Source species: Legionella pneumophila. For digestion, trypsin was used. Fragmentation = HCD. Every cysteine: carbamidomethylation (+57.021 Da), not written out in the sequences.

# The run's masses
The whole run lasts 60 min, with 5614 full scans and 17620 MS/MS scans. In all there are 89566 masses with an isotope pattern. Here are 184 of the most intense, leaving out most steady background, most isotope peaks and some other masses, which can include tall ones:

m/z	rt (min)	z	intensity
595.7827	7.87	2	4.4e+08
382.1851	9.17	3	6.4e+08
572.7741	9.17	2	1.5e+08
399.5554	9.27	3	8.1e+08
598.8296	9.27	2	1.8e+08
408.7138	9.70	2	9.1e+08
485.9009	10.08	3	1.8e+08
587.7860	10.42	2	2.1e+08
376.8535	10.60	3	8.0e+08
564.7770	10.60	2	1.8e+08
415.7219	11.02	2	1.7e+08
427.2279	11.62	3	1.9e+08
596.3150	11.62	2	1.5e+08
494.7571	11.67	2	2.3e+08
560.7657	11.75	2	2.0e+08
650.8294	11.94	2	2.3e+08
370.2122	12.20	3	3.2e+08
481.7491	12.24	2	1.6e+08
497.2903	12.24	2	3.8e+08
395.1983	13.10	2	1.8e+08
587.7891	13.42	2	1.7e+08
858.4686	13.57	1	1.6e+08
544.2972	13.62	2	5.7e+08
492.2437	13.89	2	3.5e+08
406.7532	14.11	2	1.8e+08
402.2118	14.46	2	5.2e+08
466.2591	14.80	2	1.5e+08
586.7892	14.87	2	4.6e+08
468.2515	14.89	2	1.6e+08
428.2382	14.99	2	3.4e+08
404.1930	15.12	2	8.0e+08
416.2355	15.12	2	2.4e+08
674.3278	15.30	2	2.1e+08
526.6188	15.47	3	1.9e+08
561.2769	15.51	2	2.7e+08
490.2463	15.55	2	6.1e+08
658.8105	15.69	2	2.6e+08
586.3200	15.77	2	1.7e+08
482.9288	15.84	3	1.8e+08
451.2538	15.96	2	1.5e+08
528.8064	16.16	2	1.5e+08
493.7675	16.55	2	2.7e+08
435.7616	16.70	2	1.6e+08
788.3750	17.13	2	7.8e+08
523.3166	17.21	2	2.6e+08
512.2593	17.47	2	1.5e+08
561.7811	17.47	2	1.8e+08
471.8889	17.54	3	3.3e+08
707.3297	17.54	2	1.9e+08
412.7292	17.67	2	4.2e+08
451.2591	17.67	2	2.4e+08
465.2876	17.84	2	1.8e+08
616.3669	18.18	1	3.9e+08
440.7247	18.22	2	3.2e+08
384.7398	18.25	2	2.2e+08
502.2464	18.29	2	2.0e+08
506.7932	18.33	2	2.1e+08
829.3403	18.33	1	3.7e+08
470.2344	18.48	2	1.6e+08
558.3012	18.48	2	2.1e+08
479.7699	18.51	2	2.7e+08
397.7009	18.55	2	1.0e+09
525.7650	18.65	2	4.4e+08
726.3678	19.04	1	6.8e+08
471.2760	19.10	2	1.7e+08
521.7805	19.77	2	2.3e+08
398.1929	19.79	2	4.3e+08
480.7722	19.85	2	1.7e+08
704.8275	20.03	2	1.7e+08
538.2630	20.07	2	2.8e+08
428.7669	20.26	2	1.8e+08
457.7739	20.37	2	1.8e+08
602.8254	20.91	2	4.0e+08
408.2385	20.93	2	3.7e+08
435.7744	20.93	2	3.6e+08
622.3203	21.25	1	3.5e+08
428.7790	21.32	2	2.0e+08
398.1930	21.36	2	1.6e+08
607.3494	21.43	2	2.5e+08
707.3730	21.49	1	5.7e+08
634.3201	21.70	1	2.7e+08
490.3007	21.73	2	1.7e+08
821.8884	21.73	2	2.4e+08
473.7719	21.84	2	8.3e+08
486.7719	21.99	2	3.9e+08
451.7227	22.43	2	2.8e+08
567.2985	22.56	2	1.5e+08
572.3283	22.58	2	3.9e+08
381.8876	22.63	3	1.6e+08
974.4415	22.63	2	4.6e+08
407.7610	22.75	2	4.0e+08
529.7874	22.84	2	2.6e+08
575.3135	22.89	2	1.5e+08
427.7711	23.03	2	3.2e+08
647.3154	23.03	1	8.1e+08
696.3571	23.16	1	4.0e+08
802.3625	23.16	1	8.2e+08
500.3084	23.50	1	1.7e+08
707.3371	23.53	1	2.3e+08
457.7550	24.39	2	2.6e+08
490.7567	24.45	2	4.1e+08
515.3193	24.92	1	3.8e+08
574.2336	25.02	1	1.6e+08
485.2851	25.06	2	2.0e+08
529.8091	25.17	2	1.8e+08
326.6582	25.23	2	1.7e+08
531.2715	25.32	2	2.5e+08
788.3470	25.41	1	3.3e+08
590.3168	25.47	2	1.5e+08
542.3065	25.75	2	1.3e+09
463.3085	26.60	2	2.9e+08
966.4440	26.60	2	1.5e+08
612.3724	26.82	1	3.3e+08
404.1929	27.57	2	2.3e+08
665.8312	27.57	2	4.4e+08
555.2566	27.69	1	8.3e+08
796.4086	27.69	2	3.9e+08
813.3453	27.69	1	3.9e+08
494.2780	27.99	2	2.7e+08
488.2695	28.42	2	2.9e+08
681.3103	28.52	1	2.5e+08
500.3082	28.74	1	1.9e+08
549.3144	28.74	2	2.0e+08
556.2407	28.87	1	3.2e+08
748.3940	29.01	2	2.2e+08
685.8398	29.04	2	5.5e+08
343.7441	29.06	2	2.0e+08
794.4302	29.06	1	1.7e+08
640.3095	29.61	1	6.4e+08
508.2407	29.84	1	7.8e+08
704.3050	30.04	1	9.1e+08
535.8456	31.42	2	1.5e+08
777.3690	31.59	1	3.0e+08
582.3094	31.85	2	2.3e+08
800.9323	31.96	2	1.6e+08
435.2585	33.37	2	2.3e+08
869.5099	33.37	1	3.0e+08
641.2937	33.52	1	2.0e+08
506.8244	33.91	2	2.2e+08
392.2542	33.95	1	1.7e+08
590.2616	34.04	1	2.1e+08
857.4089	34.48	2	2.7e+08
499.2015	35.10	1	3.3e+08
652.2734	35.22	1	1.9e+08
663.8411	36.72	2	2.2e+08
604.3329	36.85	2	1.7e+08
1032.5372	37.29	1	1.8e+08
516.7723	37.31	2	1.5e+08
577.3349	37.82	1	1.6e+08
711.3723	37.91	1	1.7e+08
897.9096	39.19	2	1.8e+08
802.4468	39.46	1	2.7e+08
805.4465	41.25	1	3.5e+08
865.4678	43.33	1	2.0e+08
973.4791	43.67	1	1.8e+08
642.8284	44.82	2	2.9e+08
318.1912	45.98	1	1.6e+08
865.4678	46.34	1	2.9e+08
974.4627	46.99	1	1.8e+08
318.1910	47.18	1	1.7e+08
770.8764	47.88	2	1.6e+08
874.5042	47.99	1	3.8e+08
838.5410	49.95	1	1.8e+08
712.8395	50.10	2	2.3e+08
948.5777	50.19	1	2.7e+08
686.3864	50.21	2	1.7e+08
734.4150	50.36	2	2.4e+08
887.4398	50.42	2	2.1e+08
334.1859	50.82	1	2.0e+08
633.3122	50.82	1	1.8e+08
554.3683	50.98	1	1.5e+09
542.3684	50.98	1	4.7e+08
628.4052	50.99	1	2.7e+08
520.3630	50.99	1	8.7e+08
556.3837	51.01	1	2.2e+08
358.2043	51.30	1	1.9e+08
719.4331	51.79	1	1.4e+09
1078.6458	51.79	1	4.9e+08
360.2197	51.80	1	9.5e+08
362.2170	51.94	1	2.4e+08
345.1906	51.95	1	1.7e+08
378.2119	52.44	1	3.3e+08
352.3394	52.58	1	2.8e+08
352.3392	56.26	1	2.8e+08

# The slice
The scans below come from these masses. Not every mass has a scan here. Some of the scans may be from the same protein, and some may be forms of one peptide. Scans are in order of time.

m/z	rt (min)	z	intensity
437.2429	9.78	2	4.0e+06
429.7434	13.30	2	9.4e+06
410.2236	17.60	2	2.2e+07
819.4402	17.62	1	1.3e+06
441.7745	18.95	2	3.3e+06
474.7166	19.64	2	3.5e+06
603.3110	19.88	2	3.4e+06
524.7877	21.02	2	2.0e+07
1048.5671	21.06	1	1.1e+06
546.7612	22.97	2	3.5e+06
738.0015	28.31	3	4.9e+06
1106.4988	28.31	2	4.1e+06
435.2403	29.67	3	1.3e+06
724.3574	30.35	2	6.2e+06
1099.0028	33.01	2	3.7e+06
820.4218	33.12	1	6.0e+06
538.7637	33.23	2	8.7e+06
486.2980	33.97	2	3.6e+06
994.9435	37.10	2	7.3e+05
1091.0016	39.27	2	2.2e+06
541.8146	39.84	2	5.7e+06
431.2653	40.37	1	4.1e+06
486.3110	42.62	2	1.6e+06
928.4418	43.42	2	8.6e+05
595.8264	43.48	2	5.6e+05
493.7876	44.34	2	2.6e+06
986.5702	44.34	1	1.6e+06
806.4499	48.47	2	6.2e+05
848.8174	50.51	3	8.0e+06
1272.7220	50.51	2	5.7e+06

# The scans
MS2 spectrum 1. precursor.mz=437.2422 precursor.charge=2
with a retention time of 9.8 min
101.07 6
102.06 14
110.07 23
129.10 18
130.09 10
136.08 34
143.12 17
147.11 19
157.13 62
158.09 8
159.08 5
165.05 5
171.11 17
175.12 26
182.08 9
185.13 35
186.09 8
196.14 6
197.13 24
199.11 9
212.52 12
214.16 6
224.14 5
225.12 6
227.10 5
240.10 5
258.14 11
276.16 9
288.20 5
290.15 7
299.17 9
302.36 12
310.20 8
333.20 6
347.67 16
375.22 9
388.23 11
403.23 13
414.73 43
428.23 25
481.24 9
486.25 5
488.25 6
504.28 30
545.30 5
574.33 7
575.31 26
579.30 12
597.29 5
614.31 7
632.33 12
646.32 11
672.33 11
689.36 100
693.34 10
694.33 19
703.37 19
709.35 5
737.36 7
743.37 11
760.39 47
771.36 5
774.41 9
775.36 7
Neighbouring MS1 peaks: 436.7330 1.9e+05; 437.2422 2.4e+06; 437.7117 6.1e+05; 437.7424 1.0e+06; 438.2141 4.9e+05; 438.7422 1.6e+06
Peak labels: 175.12 y1+ +R, 545.30 y5+, 703.37 y7+ +AS, 774.41 y8+ +A, 171.11 b2+ +VA, 158.09 y1-NH3+, 224.14 b3-H2O+, 143.12 a2+, 214.16 a3+, 102.06 immonium E
Likeliest peptide: VAASAVEAR 85%; something unlisted 15%

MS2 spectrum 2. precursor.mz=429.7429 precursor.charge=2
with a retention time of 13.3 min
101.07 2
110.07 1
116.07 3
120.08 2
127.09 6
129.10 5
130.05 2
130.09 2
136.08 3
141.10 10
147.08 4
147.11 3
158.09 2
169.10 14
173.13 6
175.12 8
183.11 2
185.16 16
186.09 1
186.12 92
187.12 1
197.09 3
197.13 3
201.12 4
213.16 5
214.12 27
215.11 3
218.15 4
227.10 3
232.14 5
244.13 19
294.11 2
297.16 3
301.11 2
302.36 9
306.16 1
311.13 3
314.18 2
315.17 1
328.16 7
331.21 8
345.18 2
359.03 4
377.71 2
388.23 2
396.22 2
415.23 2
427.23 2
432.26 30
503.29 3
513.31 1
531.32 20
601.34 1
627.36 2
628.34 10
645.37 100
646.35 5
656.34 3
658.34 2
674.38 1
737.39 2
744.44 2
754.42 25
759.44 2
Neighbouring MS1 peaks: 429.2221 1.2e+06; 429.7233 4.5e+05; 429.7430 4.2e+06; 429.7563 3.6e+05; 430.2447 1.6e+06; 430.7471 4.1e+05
Peak labels: 175.12 y1+ +R, 232.14 y2+ +G, 331.21 y3+ +V, 432.26 y4+ +T, 531.32 y5+ +V, 645.37 y6+ +N, 744.44 y7+ +V, 214.12 b2+ +NV, 328.16 b3+ +N, 427.23 b4+ +V, 158.09 y1-NH3+, 215.11 y2-NH3+, 314.18 y3-NH3+, 415.23 y4-NH3+, 513.31 y5-H2O+, 628.34 y6-NH3+, 197.09 b2-NH3+, 311.13 b3-NH3+, 186.12 a2+, 173.13 int VT-CO, 183.11 int VT-H2O, 201.12 int VT, 297.16 int NVT-H2O, 315.17 int NVT
Likeliest peptide: NVNVTVGR 99%

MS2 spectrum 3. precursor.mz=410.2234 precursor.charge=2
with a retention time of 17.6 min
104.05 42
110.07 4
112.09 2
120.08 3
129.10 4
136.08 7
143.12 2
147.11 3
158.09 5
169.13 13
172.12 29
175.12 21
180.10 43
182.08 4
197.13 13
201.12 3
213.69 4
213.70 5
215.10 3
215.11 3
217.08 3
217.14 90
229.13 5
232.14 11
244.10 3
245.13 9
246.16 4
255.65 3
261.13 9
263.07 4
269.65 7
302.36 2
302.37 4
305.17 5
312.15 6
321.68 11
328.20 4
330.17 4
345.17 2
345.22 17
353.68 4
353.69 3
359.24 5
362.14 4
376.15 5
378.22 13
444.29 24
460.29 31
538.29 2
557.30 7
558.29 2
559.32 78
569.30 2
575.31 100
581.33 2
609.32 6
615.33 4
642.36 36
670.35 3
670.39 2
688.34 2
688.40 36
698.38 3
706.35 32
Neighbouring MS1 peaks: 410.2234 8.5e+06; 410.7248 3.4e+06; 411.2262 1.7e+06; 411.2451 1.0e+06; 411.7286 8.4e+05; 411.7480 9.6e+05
Peak labels: 175.12 y1+ +R, 246.16 y2+ +A, 359.24 y3+ +I, 460.29 y4+ +T, 575.31 y5+ +D, 688.40 y6+ +L, 245.13 b2+ +ML, 158.09 y1-NH3+, 229.13 y2-NH3+, 557.30 y5-H2O+, 558.29 y5-NH3+, 670.39 y6-H2O+, 217.14 a2+, 217.08 int DT, 312.15 int LDT-H2O, 330.17 int LDT, 104.05 immonium M, 112.09 immonium R-NH3
Likeliest peptide: MLDTIAR 99%
Looks chimeric with: IM(ox)DVLGR, charge 2, m/z 410.22; its peaks: 232.14 y2+, 261.13 b2+, 345.22 y3+, 376.15 b3+, 444.29 y4+, 559.32 y5+, 706.35 y6+

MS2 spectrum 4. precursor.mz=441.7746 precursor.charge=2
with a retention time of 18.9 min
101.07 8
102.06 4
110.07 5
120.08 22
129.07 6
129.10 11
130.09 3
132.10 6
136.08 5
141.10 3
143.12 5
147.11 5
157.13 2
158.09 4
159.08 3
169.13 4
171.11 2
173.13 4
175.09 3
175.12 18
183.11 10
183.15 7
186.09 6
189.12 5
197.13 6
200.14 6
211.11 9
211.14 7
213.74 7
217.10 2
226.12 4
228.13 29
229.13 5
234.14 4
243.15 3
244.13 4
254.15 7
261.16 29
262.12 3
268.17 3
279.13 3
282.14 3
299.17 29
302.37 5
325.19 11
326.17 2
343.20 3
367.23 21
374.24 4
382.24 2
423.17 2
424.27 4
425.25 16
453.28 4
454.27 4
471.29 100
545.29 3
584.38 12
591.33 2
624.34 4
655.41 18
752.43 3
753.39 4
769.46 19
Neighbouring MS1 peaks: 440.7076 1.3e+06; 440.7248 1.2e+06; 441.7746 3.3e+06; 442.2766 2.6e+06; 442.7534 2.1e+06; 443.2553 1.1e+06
Peak labels: 147.11 y1+ +K, 261.16 y2+ +N, 374.24 y3+ +I, 471.29 y4+ +P, 584.38 y5+ +I, 655.41 y6+ +A, 769.46 y7+ +N, 228.13 b2+ +IN, 299.17 b3+ +A, 129.10 y1-H2O+, 130.09 y1-NH3+, 243.15 y2-H2O+, 244.13 y2-NH3+, 453.28 y4-H2O+, 454.27 y4-NH3+, 752.43 y7-NH3+, 211.11 b2-NH3+, 282.14 b3-NH3+, 200.14 a2+, 158.09 int NA-CO, 183.15 int IP-CO, 186.09 int NA, 211.14 int IP, 325.19 int PIN
Likeliest peptide: INAIPINK 99%

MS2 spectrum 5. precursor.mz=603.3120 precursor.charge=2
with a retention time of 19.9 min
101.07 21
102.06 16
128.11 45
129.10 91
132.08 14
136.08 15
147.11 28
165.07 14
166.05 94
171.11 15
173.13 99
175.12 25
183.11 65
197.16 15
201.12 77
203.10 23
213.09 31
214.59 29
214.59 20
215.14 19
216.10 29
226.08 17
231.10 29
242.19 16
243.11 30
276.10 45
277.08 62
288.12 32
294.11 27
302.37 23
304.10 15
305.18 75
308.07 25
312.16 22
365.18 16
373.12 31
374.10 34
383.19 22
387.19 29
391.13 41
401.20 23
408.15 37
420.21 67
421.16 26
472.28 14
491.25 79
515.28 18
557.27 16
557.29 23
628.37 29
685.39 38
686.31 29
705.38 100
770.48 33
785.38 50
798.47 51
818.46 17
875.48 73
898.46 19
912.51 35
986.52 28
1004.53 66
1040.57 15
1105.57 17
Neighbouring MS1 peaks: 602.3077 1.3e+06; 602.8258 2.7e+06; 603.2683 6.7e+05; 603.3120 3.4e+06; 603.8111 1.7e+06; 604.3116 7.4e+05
Peak labels: 166.05 y1+ +M(ox), 294.11 y2+ +Q, 408.15 y3+ +N, 242.19 b2+ +KI, 515.28 b5+ +TGD, 628.37 b6+ +L, 685.39 b7+ +G, 798.47 b8+ +I, 912.51 b9+ +N, 1040.57 b10+ +Q, 102.06 y1-CH4SO+, 276.10 y2-H2O+, 277.08 y2-NH3+, 391.13 y3-NH3+, 770.48 a8+, 387.19 int ITGD, 101.07 immonium Q
Likeliest peptide: KITGDLGINQM(ox) 99%

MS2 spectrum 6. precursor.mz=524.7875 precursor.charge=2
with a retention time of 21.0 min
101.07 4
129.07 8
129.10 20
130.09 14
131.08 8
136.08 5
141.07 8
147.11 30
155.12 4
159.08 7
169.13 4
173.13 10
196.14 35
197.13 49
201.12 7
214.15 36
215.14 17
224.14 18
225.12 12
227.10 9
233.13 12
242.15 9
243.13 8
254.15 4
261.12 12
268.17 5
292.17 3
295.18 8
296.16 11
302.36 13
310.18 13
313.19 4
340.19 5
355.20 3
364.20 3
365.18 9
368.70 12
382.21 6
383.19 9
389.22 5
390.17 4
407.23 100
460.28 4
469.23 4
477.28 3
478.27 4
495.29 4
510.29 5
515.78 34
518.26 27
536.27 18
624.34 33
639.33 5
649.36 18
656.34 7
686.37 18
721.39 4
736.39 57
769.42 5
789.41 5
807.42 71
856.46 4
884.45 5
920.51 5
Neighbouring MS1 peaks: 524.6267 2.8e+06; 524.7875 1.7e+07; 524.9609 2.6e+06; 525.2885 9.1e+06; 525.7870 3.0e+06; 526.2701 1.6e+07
Peak labels: 147.11 y1+ +K, 310.18 y2+ +Y, 407.23 y3+ +P, 536.27 y4+ +E, 649.36 y5+ +I, 736.39 y6+ +S, 368.70 y6++, 807.42 y7+ +A, 920.51 y8+ +L, 242.15 b2+ +QL, 313.19 b3+ +A, 129.10 y1-H2O+, 130.09 y1-NH3+, 292.17 y2-H2O+, 389.22 y3-H2O+, 518.26 y4-H2O+, 789.41 y7-H2O+, 224.14 b2-H2O+, 225.12 b2-NH3+, 295.18 b3-H2O+, 296.16 b3-NH3+, 382.21 b4-H2O+, 383.19 b4-NH3+, 495.29 b5-H2O+, 624.34 b6-H2O+, 721.39 b7-H2O+, 884.45 b8-H2O+, 101.07 a1+, 214.15 a2+, 515.78 precursor-H2O++, 131.08 int AS-CO, 141.07 int AS-H2O, 159.08 int AS, 173.13 int SI-CO, 201.12 int SI, 215.14 int IE-CO, 227.10 int EP, 233.13 int PY-CO, 243.13 int IE, 261.12 int PY, 340.19 int IEP, 390.17 int EPY, 136.08 immonium Y
Likeliest peptide: QLASIEPYK 99%

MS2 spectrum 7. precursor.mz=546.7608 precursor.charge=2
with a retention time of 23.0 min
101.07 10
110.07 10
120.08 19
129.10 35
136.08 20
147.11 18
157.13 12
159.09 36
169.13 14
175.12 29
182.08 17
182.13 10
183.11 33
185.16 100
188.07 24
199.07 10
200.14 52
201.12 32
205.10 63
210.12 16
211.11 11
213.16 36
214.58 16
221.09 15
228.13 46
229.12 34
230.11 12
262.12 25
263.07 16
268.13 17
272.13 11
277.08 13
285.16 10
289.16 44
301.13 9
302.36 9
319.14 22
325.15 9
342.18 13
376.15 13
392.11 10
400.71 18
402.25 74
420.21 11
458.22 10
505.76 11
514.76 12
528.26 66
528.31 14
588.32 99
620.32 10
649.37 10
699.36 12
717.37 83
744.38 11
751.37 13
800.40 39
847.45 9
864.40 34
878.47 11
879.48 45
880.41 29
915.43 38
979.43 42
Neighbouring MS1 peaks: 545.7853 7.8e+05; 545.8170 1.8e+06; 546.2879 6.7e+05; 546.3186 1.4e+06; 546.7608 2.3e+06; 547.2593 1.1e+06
Peak labels: 175.12 y1+ +R, 289.16 y2+ +N, 402.25 y3+ +I, 588.32 y4+ +W, 717.37 y5+ +E, 864.40 y6+ +M(ox), 979.43 y7+ +D, 229.12 b2+ +LD, 376.15 b3+ +M(ox), 272.13 y2-NH3+, 699.36 y5-H2O+, 800.40 y6-CH4SO+, 915.43 y7-CH4SO+, 211.11 b2-H2O+, 201.12 a2+, 514.76 precursor-CH4SO++, 392.11 int DM(ox)E, 159.09 immonium W
Likeliest peptide: LDM(ox)EWINR 99%

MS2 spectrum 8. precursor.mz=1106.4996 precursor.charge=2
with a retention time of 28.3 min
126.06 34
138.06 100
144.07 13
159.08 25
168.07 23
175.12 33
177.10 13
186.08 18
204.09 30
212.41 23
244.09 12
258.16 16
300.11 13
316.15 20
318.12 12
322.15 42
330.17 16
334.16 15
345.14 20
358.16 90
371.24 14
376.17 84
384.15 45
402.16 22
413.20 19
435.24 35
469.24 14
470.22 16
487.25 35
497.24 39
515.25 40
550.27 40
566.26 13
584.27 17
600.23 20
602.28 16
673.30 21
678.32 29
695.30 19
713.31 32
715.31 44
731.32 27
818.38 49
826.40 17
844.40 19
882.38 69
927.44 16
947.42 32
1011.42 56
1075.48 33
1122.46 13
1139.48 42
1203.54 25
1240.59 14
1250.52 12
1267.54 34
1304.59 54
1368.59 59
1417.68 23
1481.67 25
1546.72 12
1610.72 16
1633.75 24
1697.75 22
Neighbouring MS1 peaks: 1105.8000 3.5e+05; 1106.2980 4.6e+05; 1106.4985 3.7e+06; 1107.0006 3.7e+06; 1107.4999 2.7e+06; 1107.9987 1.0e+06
Peak labels: 175.12 y1+ +R, 322.15 y2+ +M(ox), 435.24 y3+ +I, 550.27 y4+ +D, 678.32 y5+ +Q, 882.38 y7+ +GM(ox), 1011.42 y8+ +E, 1139.48 y9+ +Q, 1267.54 y10+ +Q, 1368.59 y11+ +T, 1481.67 y12+ +L, 1610.72 y13+ +E, 1697.75 y14+ +S, 159.08 b2+ +SA, 345.14 b4+ +AD, 402.16 b5+ +G, 515.25 b6+ +L, 602.28 b7+ +S, 731.32 b8+ +E, 844.40 b9+ +L, 258.16 y2-CH4SO+, 371.24 y3-CH4SO+, 818.38 y7-CH4SO+, 947.42 y8-CH4SO+, 1075.48 y9-CH4SO+, 1122.46 y9-NH3+, 1203.54 y10-CH4SO+, 1250.52 y10-NH3+, 1304.59 y11-CH4SO+, 1417.68 y12-CH4SO+, 1546.72 y13-CH4SO+, 1633.75 y14-CH4SO+, 384.15 b5-H2O+, 497.24 b6-H2O+, 584.27 b7-H2O+, 713.31 b8-H2O+, 826.40 b9-H2O+, 927.44 b10-H2O+, 487.25 a6+, 244.09 int QD, 330.17 int LSE
Likeliest peptide: SAADGLSELTQQEGM(ox)QDIM(ox)R 99%

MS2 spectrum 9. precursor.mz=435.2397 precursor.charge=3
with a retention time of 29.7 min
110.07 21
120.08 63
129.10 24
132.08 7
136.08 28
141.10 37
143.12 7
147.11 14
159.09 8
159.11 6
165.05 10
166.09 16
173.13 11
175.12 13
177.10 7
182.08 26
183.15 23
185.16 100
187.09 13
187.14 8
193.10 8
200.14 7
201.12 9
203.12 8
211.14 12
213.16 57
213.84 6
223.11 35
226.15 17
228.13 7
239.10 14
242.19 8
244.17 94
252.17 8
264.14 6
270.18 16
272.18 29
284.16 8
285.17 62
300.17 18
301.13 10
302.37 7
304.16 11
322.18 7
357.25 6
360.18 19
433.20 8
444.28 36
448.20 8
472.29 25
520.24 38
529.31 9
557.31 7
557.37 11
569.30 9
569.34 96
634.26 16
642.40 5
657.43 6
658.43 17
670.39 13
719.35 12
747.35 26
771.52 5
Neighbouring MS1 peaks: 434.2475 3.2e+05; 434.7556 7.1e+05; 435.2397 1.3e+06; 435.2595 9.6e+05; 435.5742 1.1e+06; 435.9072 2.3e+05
Peak labels: 147.11 y1+ +K, 244.17 y2+ +P, 357.25 y3+ +L, 444.28 y4+ +S, 557.37 y5+ +I, 448.20 b3+ +FYH, 634.26 b5+ +EG, 747.35 b6+ +L, 129.10 y1-H2O+, 226.15 y2-H2O+, 270.18 y5-H2O++, 719.35 a6+, 110.07 immonium H, 120.08 immonium F, 136.08 immonium Y
Likeliest peptide: FYHEGLISLPK 99%

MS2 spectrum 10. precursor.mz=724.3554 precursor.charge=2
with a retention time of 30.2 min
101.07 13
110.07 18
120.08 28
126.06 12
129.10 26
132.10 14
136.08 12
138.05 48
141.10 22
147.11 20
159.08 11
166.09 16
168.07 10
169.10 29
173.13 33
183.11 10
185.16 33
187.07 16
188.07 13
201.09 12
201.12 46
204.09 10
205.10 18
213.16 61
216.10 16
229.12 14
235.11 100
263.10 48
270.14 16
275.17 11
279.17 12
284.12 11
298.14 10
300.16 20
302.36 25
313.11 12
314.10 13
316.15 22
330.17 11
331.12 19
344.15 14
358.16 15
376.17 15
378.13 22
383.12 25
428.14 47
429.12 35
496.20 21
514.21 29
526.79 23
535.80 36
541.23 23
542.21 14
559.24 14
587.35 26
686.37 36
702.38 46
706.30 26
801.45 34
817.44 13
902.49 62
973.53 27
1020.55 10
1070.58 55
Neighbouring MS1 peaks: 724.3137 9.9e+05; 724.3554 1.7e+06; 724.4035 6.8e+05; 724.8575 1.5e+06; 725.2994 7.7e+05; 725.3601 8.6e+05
Peak labels: 147.11 y1+ +K, 275.17 y2+ +Q, 587.35 y5+ +AQL, 702.38 y6+ +D, 801.45 y7+ +V, 902.49 y8+ +T, 973.53 y9+ +A, 1070.58 y10+ +P, 535.80 y10++, 263.10 b2+ +DF, 378.13 b3+ +D, 129.10 y1-H2O+, 526.79 y10-H2O++, 235.11 a2+, 270.14 int PAT, 284.12 int DPA, 298.14 int TVD-H2O, 316.15 int TVD, 101.07 immonium Q, 120.08 immonium F
Likeliest peptide: DFDPATVDAQLQK 99%

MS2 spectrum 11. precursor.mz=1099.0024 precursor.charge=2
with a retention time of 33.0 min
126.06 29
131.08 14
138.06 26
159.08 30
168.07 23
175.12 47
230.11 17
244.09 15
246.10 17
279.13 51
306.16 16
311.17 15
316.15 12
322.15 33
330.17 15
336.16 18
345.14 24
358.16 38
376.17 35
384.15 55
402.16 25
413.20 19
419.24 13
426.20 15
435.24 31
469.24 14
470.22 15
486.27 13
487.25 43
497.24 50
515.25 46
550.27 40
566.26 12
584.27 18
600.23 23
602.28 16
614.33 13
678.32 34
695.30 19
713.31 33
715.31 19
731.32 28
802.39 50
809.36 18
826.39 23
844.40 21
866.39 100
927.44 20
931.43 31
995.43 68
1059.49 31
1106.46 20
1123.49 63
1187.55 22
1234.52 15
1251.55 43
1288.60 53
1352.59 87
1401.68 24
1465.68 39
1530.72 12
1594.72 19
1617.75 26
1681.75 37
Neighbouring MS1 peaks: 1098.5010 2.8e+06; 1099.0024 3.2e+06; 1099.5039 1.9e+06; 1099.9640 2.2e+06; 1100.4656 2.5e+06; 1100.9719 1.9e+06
Peak labels: 175.12 y1+ +R, 322.15 y2+ +M(ox), 435.24 y3+ +I, 550.27 y4+ +D, 678.32 y5+ +Q, 809.36 y6+ +M, 866.39 y7+ +G, 995.43 y8+ +E, 1123.49 y9+ +Q, 1251.55 y10+ +Q, 1352.59 y11+ +T, 1465.68 y12+ +L, 1594.72 y13+ +E, 1681.75 y14+ +S, 159.08 b2+ +SA, 230.11 b3+ +A, 345.14 b4+ +D, 402.16 b5+ +G, 515.25 b6+ +L, 602.28 b7+ +S, 731.32 b8+ +E, 844.40 b9+ +L, 486.27 y4-CH4SO+, 614.33 y5-CH4SO+, 802.39 y7-CH4SO+, 931.43 y8-CH4SO+, 1059.49 y9-CH4SO+, 1106.46 y9-NH3+, 1187.55 y10-CH4SO+, 1234.52 y10-NH3+, 1288.60 y11-CH4SO+, 1401.68 y12-CH4SO+, 1530.72 y13-CH4SO+, 1617.75 y14-CH4SO+, 384.15 b5-H2O+, 497.24 b6-H2O+, 584.27 b7-H2O+, 713.31 b8-H2O+, 826.39 b9-H2O+, 927.44 b10-H2O+, 131.08 a2+, 487.25 a6+, 244.09 int QD, 330.17 int LSE
Likeliest peptide: SAADGLSELTQQEGMQDIM(ox)R selected as M+1 99%

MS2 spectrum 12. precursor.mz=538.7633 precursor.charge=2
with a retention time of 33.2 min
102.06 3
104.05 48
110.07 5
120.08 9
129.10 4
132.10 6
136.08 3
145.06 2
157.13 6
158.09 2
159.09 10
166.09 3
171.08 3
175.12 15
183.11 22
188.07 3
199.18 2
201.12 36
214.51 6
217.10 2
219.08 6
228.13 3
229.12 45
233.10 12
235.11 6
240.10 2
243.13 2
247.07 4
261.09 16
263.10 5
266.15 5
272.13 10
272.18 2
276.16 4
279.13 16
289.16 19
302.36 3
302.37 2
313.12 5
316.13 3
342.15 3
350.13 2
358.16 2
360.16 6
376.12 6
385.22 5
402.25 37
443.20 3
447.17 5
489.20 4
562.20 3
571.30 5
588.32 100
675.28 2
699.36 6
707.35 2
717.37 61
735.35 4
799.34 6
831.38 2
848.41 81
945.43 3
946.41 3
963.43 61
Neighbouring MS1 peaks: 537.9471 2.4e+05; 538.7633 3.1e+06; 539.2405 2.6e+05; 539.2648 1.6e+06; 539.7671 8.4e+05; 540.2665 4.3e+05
Against scan 7, this peptide measures about 16.00 Da lighter. Recurring here: scan 7's b2+, y1+, y2+, y3+, y4+ and y5+. Shifted by that mass: scan 7's b3+ to 360.16, y6+ to 848.41, y7+ to 963.43.
Peak labels: 175.12 y1+ +R, 289.16 y2+ +N, 402.25 y3+ +I, 588.32 y4+ +W, 717.37 y5+ +E, 848.41 y6+ +M, 963.43 y7+ +D, 229.12 b2+ +LD, 360.16 b3+ +M, 489.20 b4+ +E, 675.28 b5+ +W, 158.09 y1-NH3+, 272.13 y2-NH3+, 385.22 y3-NH3+, 571.30 y4-NH3+, 699.36 y5-H2O+, 831.38 y6-NH3+, 945.43 y7-H2O+, 946.41 y7-NH3+, 342.15 b3-H2O+, 201.12 a2+, 219.08 int DM-CO, 228.13 int IN, 233.10 int ME-CO, 247.07 int DM, 261.09 int ME, 316.13 int EW, 376.12 int DME, 447.17 int MEW, 562.20 int DMEW, 102.06 immonium E, 104.05 immonium M, 159.09 immonium W
Likeliest peptide: LDMEWINR 99%

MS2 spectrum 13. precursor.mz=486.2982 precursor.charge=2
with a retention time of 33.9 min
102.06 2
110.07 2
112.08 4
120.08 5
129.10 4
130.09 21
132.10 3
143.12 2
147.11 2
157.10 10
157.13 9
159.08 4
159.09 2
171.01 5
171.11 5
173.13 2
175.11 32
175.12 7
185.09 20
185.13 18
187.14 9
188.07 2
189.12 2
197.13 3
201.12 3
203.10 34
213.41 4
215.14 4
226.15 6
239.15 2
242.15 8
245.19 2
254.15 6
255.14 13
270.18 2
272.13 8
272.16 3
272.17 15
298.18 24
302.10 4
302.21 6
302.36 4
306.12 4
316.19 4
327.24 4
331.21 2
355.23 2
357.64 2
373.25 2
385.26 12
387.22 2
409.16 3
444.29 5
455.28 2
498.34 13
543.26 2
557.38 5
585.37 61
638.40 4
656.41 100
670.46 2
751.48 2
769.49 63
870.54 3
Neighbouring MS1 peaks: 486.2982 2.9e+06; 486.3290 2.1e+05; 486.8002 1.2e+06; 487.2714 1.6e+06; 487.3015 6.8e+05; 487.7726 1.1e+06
Peak labels: 175.12 y1+ +R, 272.17 y2+ +P, 385.26 y3+ +L, 498.34 y4+ +L, 585.37 y5+ +S, 656.41 y6+ +A, 769.49 y7+ +I, 870.54 y8+ +T, 203.10 b2+ +TT, 316.19 b3+ +I, 387.22 b4+ +A, 255.14 y2-NH3+, 638.40 y6-H2O+, 751.48 y7-H2O+, 185.09 b2-H2O+, 298.18 b3-H2O+, 175.11 a2+, 157.13 int IA-CO, 159.08 int AS, 173.13 int SL-CO, 185.13 int IA, 187.14 int TI-CO, 197.13 int TI-H2O, 201.12 int SL, 215.14 int TI, 254.15 int IAS-H2O, 272.16 int IAS
Likeliest peptide: TTIASLLPR 99%

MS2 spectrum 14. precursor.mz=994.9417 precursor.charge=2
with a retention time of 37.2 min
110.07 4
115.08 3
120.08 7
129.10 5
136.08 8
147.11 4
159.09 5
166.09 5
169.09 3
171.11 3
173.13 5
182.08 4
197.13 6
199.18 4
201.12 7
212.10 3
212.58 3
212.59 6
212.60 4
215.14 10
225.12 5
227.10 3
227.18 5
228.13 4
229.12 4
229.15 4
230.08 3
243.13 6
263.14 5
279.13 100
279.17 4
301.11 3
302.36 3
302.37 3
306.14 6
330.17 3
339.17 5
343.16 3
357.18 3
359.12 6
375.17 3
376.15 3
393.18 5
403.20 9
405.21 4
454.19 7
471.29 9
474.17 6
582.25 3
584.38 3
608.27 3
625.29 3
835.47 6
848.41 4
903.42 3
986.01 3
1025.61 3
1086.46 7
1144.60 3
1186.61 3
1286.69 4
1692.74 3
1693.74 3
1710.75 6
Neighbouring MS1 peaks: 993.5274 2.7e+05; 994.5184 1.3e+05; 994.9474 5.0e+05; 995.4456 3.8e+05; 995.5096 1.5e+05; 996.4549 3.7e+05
Peak labels: 182.08 y1+ +Y, 279.13 y2+ +P, 393.18 y3+ +N, 903.42 y8+, 243.13 b2+ +EL, 357.18 b3+ +N, 1086.46 b9+, 1710.75 b15+, 375.17 y3-H2O+, 376.15 y3-NH3+, 225.12 b2-H2O+, 339.17 b3-H2O+, 454.19 b4-H2O+, 582.25 b6-H2O+, 1692.74 b15-H2O+, 1693.74 b15-NH3+, 215.14 a2+, 201.12 int DL-CO, 212.10 int NP, 228.13 int LN, 229.12 int DL, 230.08 int ND, 301.11 int NDA, 343.16 int LND, 625.29 int PDLANN, 110.07 immonium H, 136.08 immonium Y, 159.09 immonium W
Likeliest peptide: ELNDAGYWHPDLANNPY 90%

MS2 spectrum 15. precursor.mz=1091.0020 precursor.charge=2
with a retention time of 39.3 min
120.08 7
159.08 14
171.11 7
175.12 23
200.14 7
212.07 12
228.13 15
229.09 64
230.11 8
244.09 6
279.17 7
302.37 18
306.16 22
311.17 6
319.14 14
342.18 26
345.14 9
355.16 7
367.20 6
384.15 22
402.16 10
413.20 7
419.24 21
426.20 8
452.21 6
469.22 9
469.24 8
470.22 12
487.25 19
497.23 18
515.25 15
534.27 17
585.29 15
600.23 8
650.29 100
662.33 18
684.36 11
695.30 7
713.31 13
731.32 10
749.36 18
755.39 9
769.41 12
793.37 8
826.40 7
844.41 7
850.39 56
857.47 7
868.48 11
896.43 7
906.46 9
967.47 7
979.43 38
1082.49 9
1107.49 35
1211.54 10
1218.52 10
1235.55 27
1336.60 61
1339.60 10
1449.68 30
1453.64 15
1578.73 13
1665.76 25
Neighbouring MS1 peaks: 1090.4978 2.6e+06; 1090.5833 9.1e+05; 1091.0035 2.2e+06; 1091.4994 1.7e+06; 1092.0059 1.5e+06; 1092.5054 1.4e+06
Peak labels: 175.12 y1+ +R, 306.16 y2+ +M, 419.24 y3+ +I, 534.27 y4+ +D, 662.33 y5+ +Q, 793.37 y6+ +M, 850.39 y7+ +G, 979.43 y8+ +E, 1107.49 y9+ +Q, 1235.55 y10+ +Q, 1336.60 y11+ +T, 1449.68 y12+ +L, 1578.73 y13+ +E, 1665.76 y14+ +S, 159.08 b2+ +SA, 230.11 b3+ +A, 345.14 b4+ +D, 402.16 b5+ +G, 515.25 b6+ +L, 731.32 b8+ +SE, 844.41 b9+ +L, 1218.52 y10-NH3+, 384.15 b5-H2O+, 497.23 b6-H2O+, 713.31 b8-H2O+, 826.40 b9-H2O+, 487.25 a6+, 171.11 int GL, 244.09 int QD
Likeliest peptide: SAADGLSELTQQEGMQDIMR selected as M+1 99%

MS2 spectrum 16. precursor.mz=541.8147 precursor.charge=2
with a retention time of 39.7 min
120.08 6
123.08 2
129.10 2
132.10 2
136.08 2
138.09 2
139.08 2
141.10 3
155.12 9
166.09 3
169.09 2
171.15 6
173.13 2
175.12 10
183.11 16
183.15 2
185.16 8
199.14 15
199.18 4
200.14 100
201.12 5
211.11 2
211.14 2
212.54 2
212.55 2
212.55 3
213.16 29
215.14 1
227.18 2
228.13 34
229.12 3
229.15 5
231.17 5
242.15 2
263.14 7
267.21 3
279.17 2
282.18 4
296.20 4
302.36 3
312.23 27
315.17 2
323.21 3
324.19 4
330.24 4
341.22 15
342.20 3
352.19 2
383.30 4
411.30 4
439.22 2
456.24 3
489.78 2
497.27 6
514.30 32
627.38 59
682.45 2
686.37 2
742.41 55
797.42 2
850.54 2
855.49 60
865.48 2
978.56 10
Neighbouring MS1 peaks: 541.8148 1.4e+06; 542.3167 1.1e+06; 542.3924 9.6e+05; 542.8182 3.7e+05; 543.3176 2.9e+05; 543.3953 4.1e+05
Peak labels: 175.12 y1+ +R, 514.30 y4+ +PLE, 627.38 y5+ +L, 742.41 y6+ +D, 855.49 y7+ +L, 228.13 b2+ +NL, 341.22 b3+ +L, 456.24 b4+ +D, 497.27 y4-NH3+, 211.11 b2-NH3+, 323.21 b3-H2O+, 324.19 b3-NH3+, 439.22 b4-NH3+, 200.14 a2+, 183.15 int LP-CO, 199.18 int LL-CO, 201.12 int LD-CO, 211.14 int LP, 227.18 int LL, 229.12 int LD, 342.20 int LLD
Likeliest peptide: NLLDLPLER 99%

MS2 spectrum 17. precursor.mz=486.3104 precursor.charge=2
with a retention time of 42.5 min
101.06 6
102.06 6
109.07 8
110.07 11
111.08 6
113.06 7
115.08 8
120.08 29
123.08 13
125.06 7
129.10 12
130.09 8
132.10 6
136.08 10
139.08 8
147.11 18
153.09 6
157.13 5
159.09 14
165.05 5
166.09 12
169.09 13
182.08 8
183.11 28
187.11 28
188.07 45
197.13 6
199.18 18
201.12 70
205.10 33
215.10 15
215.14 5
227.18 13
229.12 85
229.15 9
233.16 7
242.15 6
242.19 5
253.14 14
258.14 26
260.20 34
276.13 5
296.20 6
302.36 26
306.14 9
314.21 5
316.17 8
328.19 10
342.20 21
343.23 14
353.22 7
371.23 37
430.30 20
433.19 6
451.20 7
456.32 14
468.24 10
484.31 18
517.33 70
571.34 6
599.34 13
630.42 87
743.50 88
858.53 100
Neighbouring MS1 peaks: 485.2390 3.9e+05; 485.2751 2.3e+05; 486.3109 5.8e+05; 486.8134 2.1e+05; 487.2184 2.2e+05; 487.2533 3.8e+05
Peak labels: 147.11 y1+ +K, 260.20 y2+ +I, 430.30 y4+ +GI, 517.33 y5+ +S, 630.42 y6+ +L, 743.50 y7+ +I, 858.53 y8+ +D, 229.12 b2+ +ID, 342.20 b3+ +I, 599.34 b6+ +LSG, 129.10 y1-H2O+, 130.09 y1-NH3+, 242.19 y2-H2O+, 201.12 a2+, 314.21 a3+, 571.34 a6+, 199.18 int IL-CO, 227.18 int IL, 258.14 int LSG, 371.23 int ILSG
Likeliest peptide: IDILSGIIK 99%

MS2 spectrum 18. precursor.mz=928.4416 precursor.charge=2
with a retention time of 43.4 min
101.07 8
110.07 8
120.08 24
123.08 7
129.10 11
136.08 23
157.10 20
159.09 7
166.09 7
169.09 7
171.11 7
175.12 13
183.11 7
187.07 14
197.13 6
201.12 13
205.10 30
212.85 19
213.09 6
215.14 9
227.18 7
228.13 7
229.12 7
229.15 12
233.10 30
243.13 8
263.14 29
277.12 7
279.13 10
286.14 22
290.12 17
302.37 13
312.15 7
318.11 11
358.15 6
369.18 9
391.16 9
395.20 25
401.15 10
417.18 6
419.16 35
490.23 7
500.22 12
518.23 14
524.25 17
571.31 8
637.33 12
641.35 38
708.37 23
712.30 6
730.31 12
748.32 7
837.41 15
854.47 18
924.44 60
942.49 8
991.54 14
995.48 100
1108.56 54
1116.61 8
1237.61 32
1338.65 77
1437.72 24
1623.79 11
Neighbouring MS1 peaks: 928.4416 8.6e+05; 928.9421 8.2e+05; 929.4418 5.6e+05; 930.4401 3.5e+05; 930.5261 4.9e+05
Peak labels: 175.12 y1+ +R, 395.20 y3+ +GY, 524.25 y4+ +E, 637.33 y5+ +I, 708.37 y6+ +A, 837.41 y7+ +E, 924.44 y8+ +S, 995.48 y9+ +A, 1108.56 y10+ +I, 1237.61 y11+ +E, 1338.65 y12+ +T, 1437.72 y13+ +V, 1623.79 y15+ +GE, 233.10 b2+ +TM, 290.12 b3+ +G, 419.16 b4+ +E, 518.23 b5+ +V, 748.32 b7+ +TE, 401.15 b4-H2O+, 500.22 b5-H2O+, 730.31 b7-H2O+, 205.10 a2+, 391.16 a4+, 490.23 a5+, 183.11 int VT-H2O, 187.07 int GE, 201.12 int VT, 215.14 int EI-CO, 229.12 int EV, 243.13 int EI, 286.14 int GEV, 318.11 int MGE, 417.18 int MGEV, 136.08 immonium Y
Likeliest peptide: TMGEVTEIASEAIEGYR 99%

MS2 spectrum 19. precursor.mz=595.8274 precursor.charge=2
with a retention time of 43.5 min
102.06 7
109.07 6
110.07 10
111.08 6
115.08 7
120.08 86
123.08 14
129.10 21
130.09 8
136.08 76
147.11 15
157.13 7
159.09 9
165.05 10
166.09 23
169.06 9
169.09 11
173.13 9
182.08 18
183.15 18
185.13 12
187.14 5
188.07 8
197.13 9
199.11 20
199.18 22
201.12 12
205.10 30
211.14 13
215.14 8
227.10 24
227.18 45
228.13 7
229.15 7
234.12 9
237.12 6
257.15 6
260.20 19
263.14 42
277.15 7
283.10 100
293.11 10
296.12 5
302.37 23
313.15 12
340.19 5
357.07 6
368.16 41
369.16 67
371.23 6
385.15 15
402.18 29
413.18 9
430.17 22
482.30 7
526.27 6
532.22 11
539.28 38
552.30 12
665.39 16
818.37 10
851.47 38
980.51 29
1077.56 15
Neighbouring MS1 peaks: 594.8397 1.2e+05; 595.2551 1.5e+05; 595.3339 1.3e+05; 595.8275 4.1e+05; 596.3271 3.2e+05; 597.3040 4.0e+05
Peak labels: 147.11 y1+ +K, 260.20 y2+ +I, 552.30 y4+ +YE, 665.39 y5+ +L, 851.47 y6+ +W, 980.51 y7+ +E, 1077.56 y8+ +P, 539.28 y8++, 211.14 b2+ +LP, 340.19 b3+ +E, 526.27 b4+ +W, 129.10 y1-H2O+, 130.09 y1-NH3+, 371.23 y3-H2O+, 183.15 a2+, 413.18 int PEW, 818.37 int PEWLYE, 102.06 immonium E, 136.08 immonium Y, 159.09 immonium W
Likeliest peptide: LPEWLYEIK 99%

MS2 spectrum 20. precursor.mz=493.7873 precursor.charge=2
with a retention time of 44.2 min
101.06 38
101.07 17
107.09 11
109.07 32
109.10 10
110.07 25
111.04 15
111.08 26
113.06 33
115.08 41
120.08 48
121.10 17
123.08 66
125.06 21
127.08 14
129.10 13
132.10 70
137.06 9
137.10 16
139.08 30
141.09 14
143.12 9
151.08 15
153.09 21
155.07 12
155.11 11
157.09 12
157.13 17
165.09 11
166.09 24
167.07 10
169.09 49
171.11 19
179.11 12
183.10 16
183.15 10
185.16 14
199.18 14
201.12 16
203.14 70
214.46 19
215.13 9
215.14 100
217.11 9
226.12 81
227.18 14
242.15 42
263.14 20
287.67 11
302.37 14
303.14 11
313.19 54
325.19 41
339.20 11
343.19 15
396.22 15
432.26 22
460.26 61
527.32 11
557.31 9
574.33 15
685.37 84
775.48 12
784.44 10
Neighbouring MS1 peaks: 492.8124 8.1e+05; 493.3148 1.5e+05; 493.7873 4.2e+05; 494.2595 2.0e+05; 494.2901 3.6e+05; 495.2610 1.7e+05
Peak labels: 132.10 y1+ +L, 203.14 y2+ +A, 527.32 y5+ +PQV, 242.15 b2+ +LQ, 313.19 b3+ +A, 460.26 b4+ +F, 557.31 b5+ +P, 685.37 b6+ +Q, 784.44 b7+ +V, 432.26 a4+, 325.19 int PQV, 396.22 int PQVA, 101.07 immonium Q, 120.08 immonium F
Likeliest peptide: LQAFPQVAL 99%

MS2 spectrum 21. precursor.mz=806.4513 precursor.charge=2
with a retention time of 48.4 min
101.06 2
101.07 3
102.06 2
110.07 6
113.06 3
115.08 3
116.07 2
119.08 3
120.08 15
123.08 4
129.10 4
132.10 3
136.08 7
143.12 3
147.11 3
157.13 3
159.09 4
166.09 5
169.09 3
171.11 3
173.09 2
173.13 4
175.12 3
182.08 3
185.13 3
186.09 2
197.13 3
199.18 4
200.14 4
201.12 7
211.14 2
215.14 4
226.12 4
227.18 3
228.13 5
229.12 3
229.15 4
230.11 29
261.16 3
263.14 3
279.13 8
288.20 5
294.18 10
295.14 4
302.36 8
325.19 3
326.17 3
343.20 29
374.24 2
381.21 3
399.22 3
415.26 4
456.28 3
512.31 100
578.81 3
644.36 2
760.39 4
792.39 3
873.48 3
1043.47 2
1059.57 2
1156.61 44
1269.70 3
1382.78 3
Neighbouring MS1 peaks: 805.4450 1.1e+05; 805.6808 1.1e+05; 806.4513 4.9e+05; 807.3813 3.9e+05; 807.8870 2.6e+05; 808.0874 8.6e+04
Peak labels: 175.12 y1+ +R, 760.39 y6+, 873.48 y7+ +I, 1059.57 y8+ +W, 1156.61 y9+ +P, 578.81 y9++, 1269.70 y10+ +L, 1382.78 y11+ +L, 230.11 b2+ +TQ, 343.20 b3+ +L, 456.28 b4+ +L, 325.19 b3-H2O+, 326.17 b3-NH3+, 101.07 immonium Q, 102.06 immonium E, 159.09 immonium W
Likeliest peptide: TQLLPWIEQISQR 90%

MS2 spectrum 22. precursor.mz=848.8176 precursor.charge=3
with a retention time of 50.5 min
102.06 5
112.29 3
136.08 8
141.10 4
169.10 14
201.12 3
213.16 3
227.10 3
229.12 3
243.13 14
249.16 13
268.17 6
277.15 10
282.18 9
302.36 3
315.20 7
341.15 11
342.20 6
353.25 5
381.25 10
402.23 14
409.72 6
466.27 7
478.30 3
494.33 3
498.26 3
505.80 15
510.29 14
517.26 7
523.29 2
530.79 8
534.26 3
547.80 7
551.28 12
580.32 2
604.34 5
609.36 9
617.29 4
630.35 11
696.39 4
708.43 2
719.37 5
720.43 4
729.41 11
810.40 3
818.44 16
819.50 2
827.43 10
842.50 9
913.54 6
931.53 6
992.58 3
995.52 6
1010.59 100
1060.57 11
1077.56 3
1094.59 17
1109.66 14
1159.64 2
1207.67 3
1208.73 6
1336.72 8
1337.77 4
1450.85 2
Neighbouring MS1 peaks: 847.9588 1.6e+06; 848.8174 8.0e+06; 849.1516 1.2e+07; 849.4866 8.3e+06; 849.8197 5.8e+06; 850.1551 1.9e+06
Peak labels: 315.20 y3+ +PAK, 402.23 y4+ +S, 517.26 y5+ +D, 630.35 y6+ +I, 729.41 y7+ +V, 842.50 y8+ +L, 913.54 y9+ +A, 1010.59 y10+ +P, 505.80 y10++, 1109.66 y11+ +V, 1208.73 y12+ +V, 1337.77 y13+ +E, 1450.85 y14+ +I, 277.15 b2+ +YL, 617.29 b5+ +PEN, 827.43 b7+ +PL, 995.52 b9+ +PA, 1094.59 b10+ +V, 1207.67 b11+ +I, 1336.72 b12+ +E, 201.12 y2-NH3+, 992.58 y10-H2O+, 810.40 b7-NH3+, 1077.56 b10-NH3+, 249.16 a2+, 141.10 int PA-CO, 169.10 int PA, 213.16 int VI, 227.10 int PE, 229.12 int EV, 243.13 int IE, 268.17 int PAV, 282.18 int LPA, 341.15 int PEN, 342.20 int VIE, 381.25 int LPAV, 478.30 int PLPAV, 494.33 int PALVI, 510.29 int PAVIE, 551.28 int PENPL, 609.36 int PAVIEV, 102.06 immonium E, 136.08 immonium Y
Likeliest peptide: YLPENPLPAVIEVVPALVIDSPAK 99%

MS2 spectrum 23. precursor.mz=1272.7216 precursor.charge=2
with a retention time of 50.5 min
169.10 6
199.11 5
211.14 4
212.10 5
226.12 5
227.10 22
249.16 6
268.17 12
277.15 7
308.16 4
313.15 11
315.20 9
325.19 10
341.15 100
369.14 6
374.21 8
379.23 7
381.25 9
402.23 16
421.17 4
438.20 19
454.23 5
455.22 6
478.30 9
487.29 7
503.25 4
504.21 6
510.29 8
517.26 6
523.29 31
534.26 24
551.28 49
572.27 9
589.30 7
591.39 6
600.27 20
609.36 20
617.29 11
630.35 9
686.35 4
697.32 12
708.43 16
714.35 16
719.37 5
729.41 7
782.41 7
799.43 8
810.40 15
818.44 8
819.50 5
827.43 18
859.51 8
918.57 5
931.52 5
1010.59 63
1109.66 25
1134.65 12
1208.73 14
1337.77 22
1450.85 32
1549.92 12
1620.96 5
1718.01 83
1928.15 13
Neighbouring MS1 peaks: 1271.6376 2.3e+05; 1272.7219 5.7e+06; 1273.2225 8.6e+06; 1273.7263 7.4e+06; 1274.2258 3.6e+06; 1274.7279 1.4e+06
The same neutral mass as scan 22, at another charge and at about the same time. Recurring here: scan 22's y5+, y6+, y7+, y10+, y11+, y12+, y13+ and y14+.
Peak labels: 315.20 y3+ +PAK, 402.23 y4+ +S, 517.26 y5+ +D, 630.35 y6+ +I, 729.41 y7+ +V, 1010.59 y10+ +PAL, 1109.66 y11+ +V, 1208.73 y12+ +V, 1337.77 y13+ +E, 1450.85 y14+ +I, 1549.92 y15+ +V, 1620.96 y16+ +A, 1718.01 y17+ +P, 859.51 y17++, 1928.15 y19+ +PL, 1134.65 y22++ +PEN, 277.15 b2+ +YL, 374.21 b3+ +P, 503.25 b4+ +E, 617.29 b5+ +N, 714.35 b6+ +P, 827.43 b7+ +L, 600.27 b5-NH3+, 697.32 b6-NH3+, 810.40 b7-NH3+, 249.16 a2+, 589.30 a5+, 686.35 a6+, 799.43 a7+, 169.10 int PA, 199.11 int PE-CO, 211.14 int LP, 212.10 int NP, 227.10 int PE, 268.17 int PAV, 325.19 int NPL, 341.15 int PEN, 379.23 int PLPA, 381.25 int LPAV, 438.20 int PENP, 454.23 int LPEN, 478.30 int PLPAV, 510.29 int PAVIE, 551.28 int PENPL, 591.39 int PLPAVI, 609.36 int PAVIEV
Likeliest peptide: YLPENPLPAVIEVVPALVIDSPAK 99%

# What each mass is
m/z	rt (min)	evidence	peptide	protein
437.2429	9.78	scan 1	VAASAVEAR	3-hydroxyacyl-CoA dehydrogenase/enoyl-CoA hydratase family protein (A0AAN5PZ62)
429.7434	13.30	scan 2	NVNVTVGR	Type IV secretion protein IcmL (A0AAN5PJM3)
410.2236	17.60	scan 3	MLDTIAR	Intermembrane phospholipid transport system permease protein MlaE (A0A378K6B1)
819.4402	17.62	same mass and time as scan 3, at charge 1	MLDTIAR	Intermembrane phospholipid transport system permease protein MlaE (A0A378K6B1)
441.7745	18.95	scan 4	INAIPINK	lem28
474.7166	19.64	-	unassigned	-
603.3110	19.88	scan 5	KITGDLGINQM(ox)	Type IV secretion protein IcmL (A0AAN5PJM3)
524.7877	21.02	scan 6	QLASIEPYK	ftsX
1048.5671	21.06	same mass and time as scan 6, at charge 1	QLASIEPYK	ftsX
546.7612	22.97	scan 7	LDM(ox)EWINR	ftsX
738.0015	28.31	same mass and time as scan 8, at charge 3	SAADGLSELTQQEGM(ox)QDIM(ox)R	ftsX
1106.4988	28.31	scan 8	SAADGLSELTQQEGM(ox)QDIM(ox)R	ftsX
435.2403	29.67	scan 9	FYHEGLISLPK	lem28
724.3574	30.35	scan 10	DFDPATVDAQLQK	Type IV secretion protein IcmL (A0AAN5PJM3)
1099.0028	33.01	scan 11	SAADGLSELTQQEGMQDIM(ox)R selected as M+1	ftsX
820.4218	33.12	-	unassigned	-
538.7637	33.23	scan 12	LDMEWINR	ftsX
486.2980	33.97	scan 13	TTIASLLPR	msbA
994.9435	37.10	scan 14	ELNDAGYWHPDLANNPY	lem28
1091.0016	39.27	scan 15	SAADGLSELTQQEGMQDIMR selected as M+1	ftsX
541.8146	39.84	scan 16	NLLDLPLER	msbA
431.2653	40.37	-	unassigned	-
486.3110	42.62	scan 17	IDILSGIIK	Intermembrane phospholipid transport system permease protein MlaE (A0A378K6B1)
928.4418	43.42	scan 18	TMGEVTEIASEAIEGYR	msbA
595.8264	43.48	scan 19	LPEWLYEIK	3-hydroxyacyl-CoA dehydrogenase/enoyl-CoA hydratase family protein (A0AAN5PZ62)
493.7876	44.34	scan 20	LQAFPQVAL	ftsX
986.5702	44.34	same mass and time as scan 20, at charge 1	LQAFPQVAL	ftsX
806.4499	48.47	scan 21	TQLLPWIEQISQR	era
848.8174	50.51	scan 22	YLPENPLPAVIEVVPALVIDSPAK	ftsX
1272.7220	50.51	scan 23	YLPENPLPAVIEVVPALVIDSPAK	ftsX

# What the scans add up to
- Scans 1 and 19: 2 peptides of 3-hydroxyacyl-CoA dehydrogenase/enoyl-CoA hydratase family protein (JBK99_05315, A0AAN5PZ62). These scans cover residues 418-426 and 650-658 of its 789 residues.
- Scans 2, 5 and 10: 3 peptides of Type IV secretion protein IcmL (JBJ86_16275, A0AAN5PJM3). These scans cover residues 104-116 and 189-207 of its 272 residues.
- Scans 3 and 17: 2 peptides of Intermembrane phospholipid transport system permease protein MlaE (ttg2B_1, A0A378K6B1). These scans cover residues 1-7 and 196-204 of its 260 residues.
- Scans 4, 9 and 14: 3 peptides of Dot/Icm T4SS effector Lem28 (lem28, A0AAN5PGV2). These scans cover residues 168-175, 191-207 and 298-308 of its 434 residues.
- Scans 6, 7, 8, 11, 12, 15, 20, 22 and 23: 5 peptides of Cell division protein FtsX (ftsX, A0A4Q5N9A1). These scans cover residues 100-143, 151-159, 162-169 and 301-309 of its 309 residues.
- Scans 13, 16 and 18: 3 peptides of ATP-dependent lipid A-core flippase (msbA, Q5ZUH9). These scans cover residues 199-215, 320-328 and 382-390 of its 588 residues.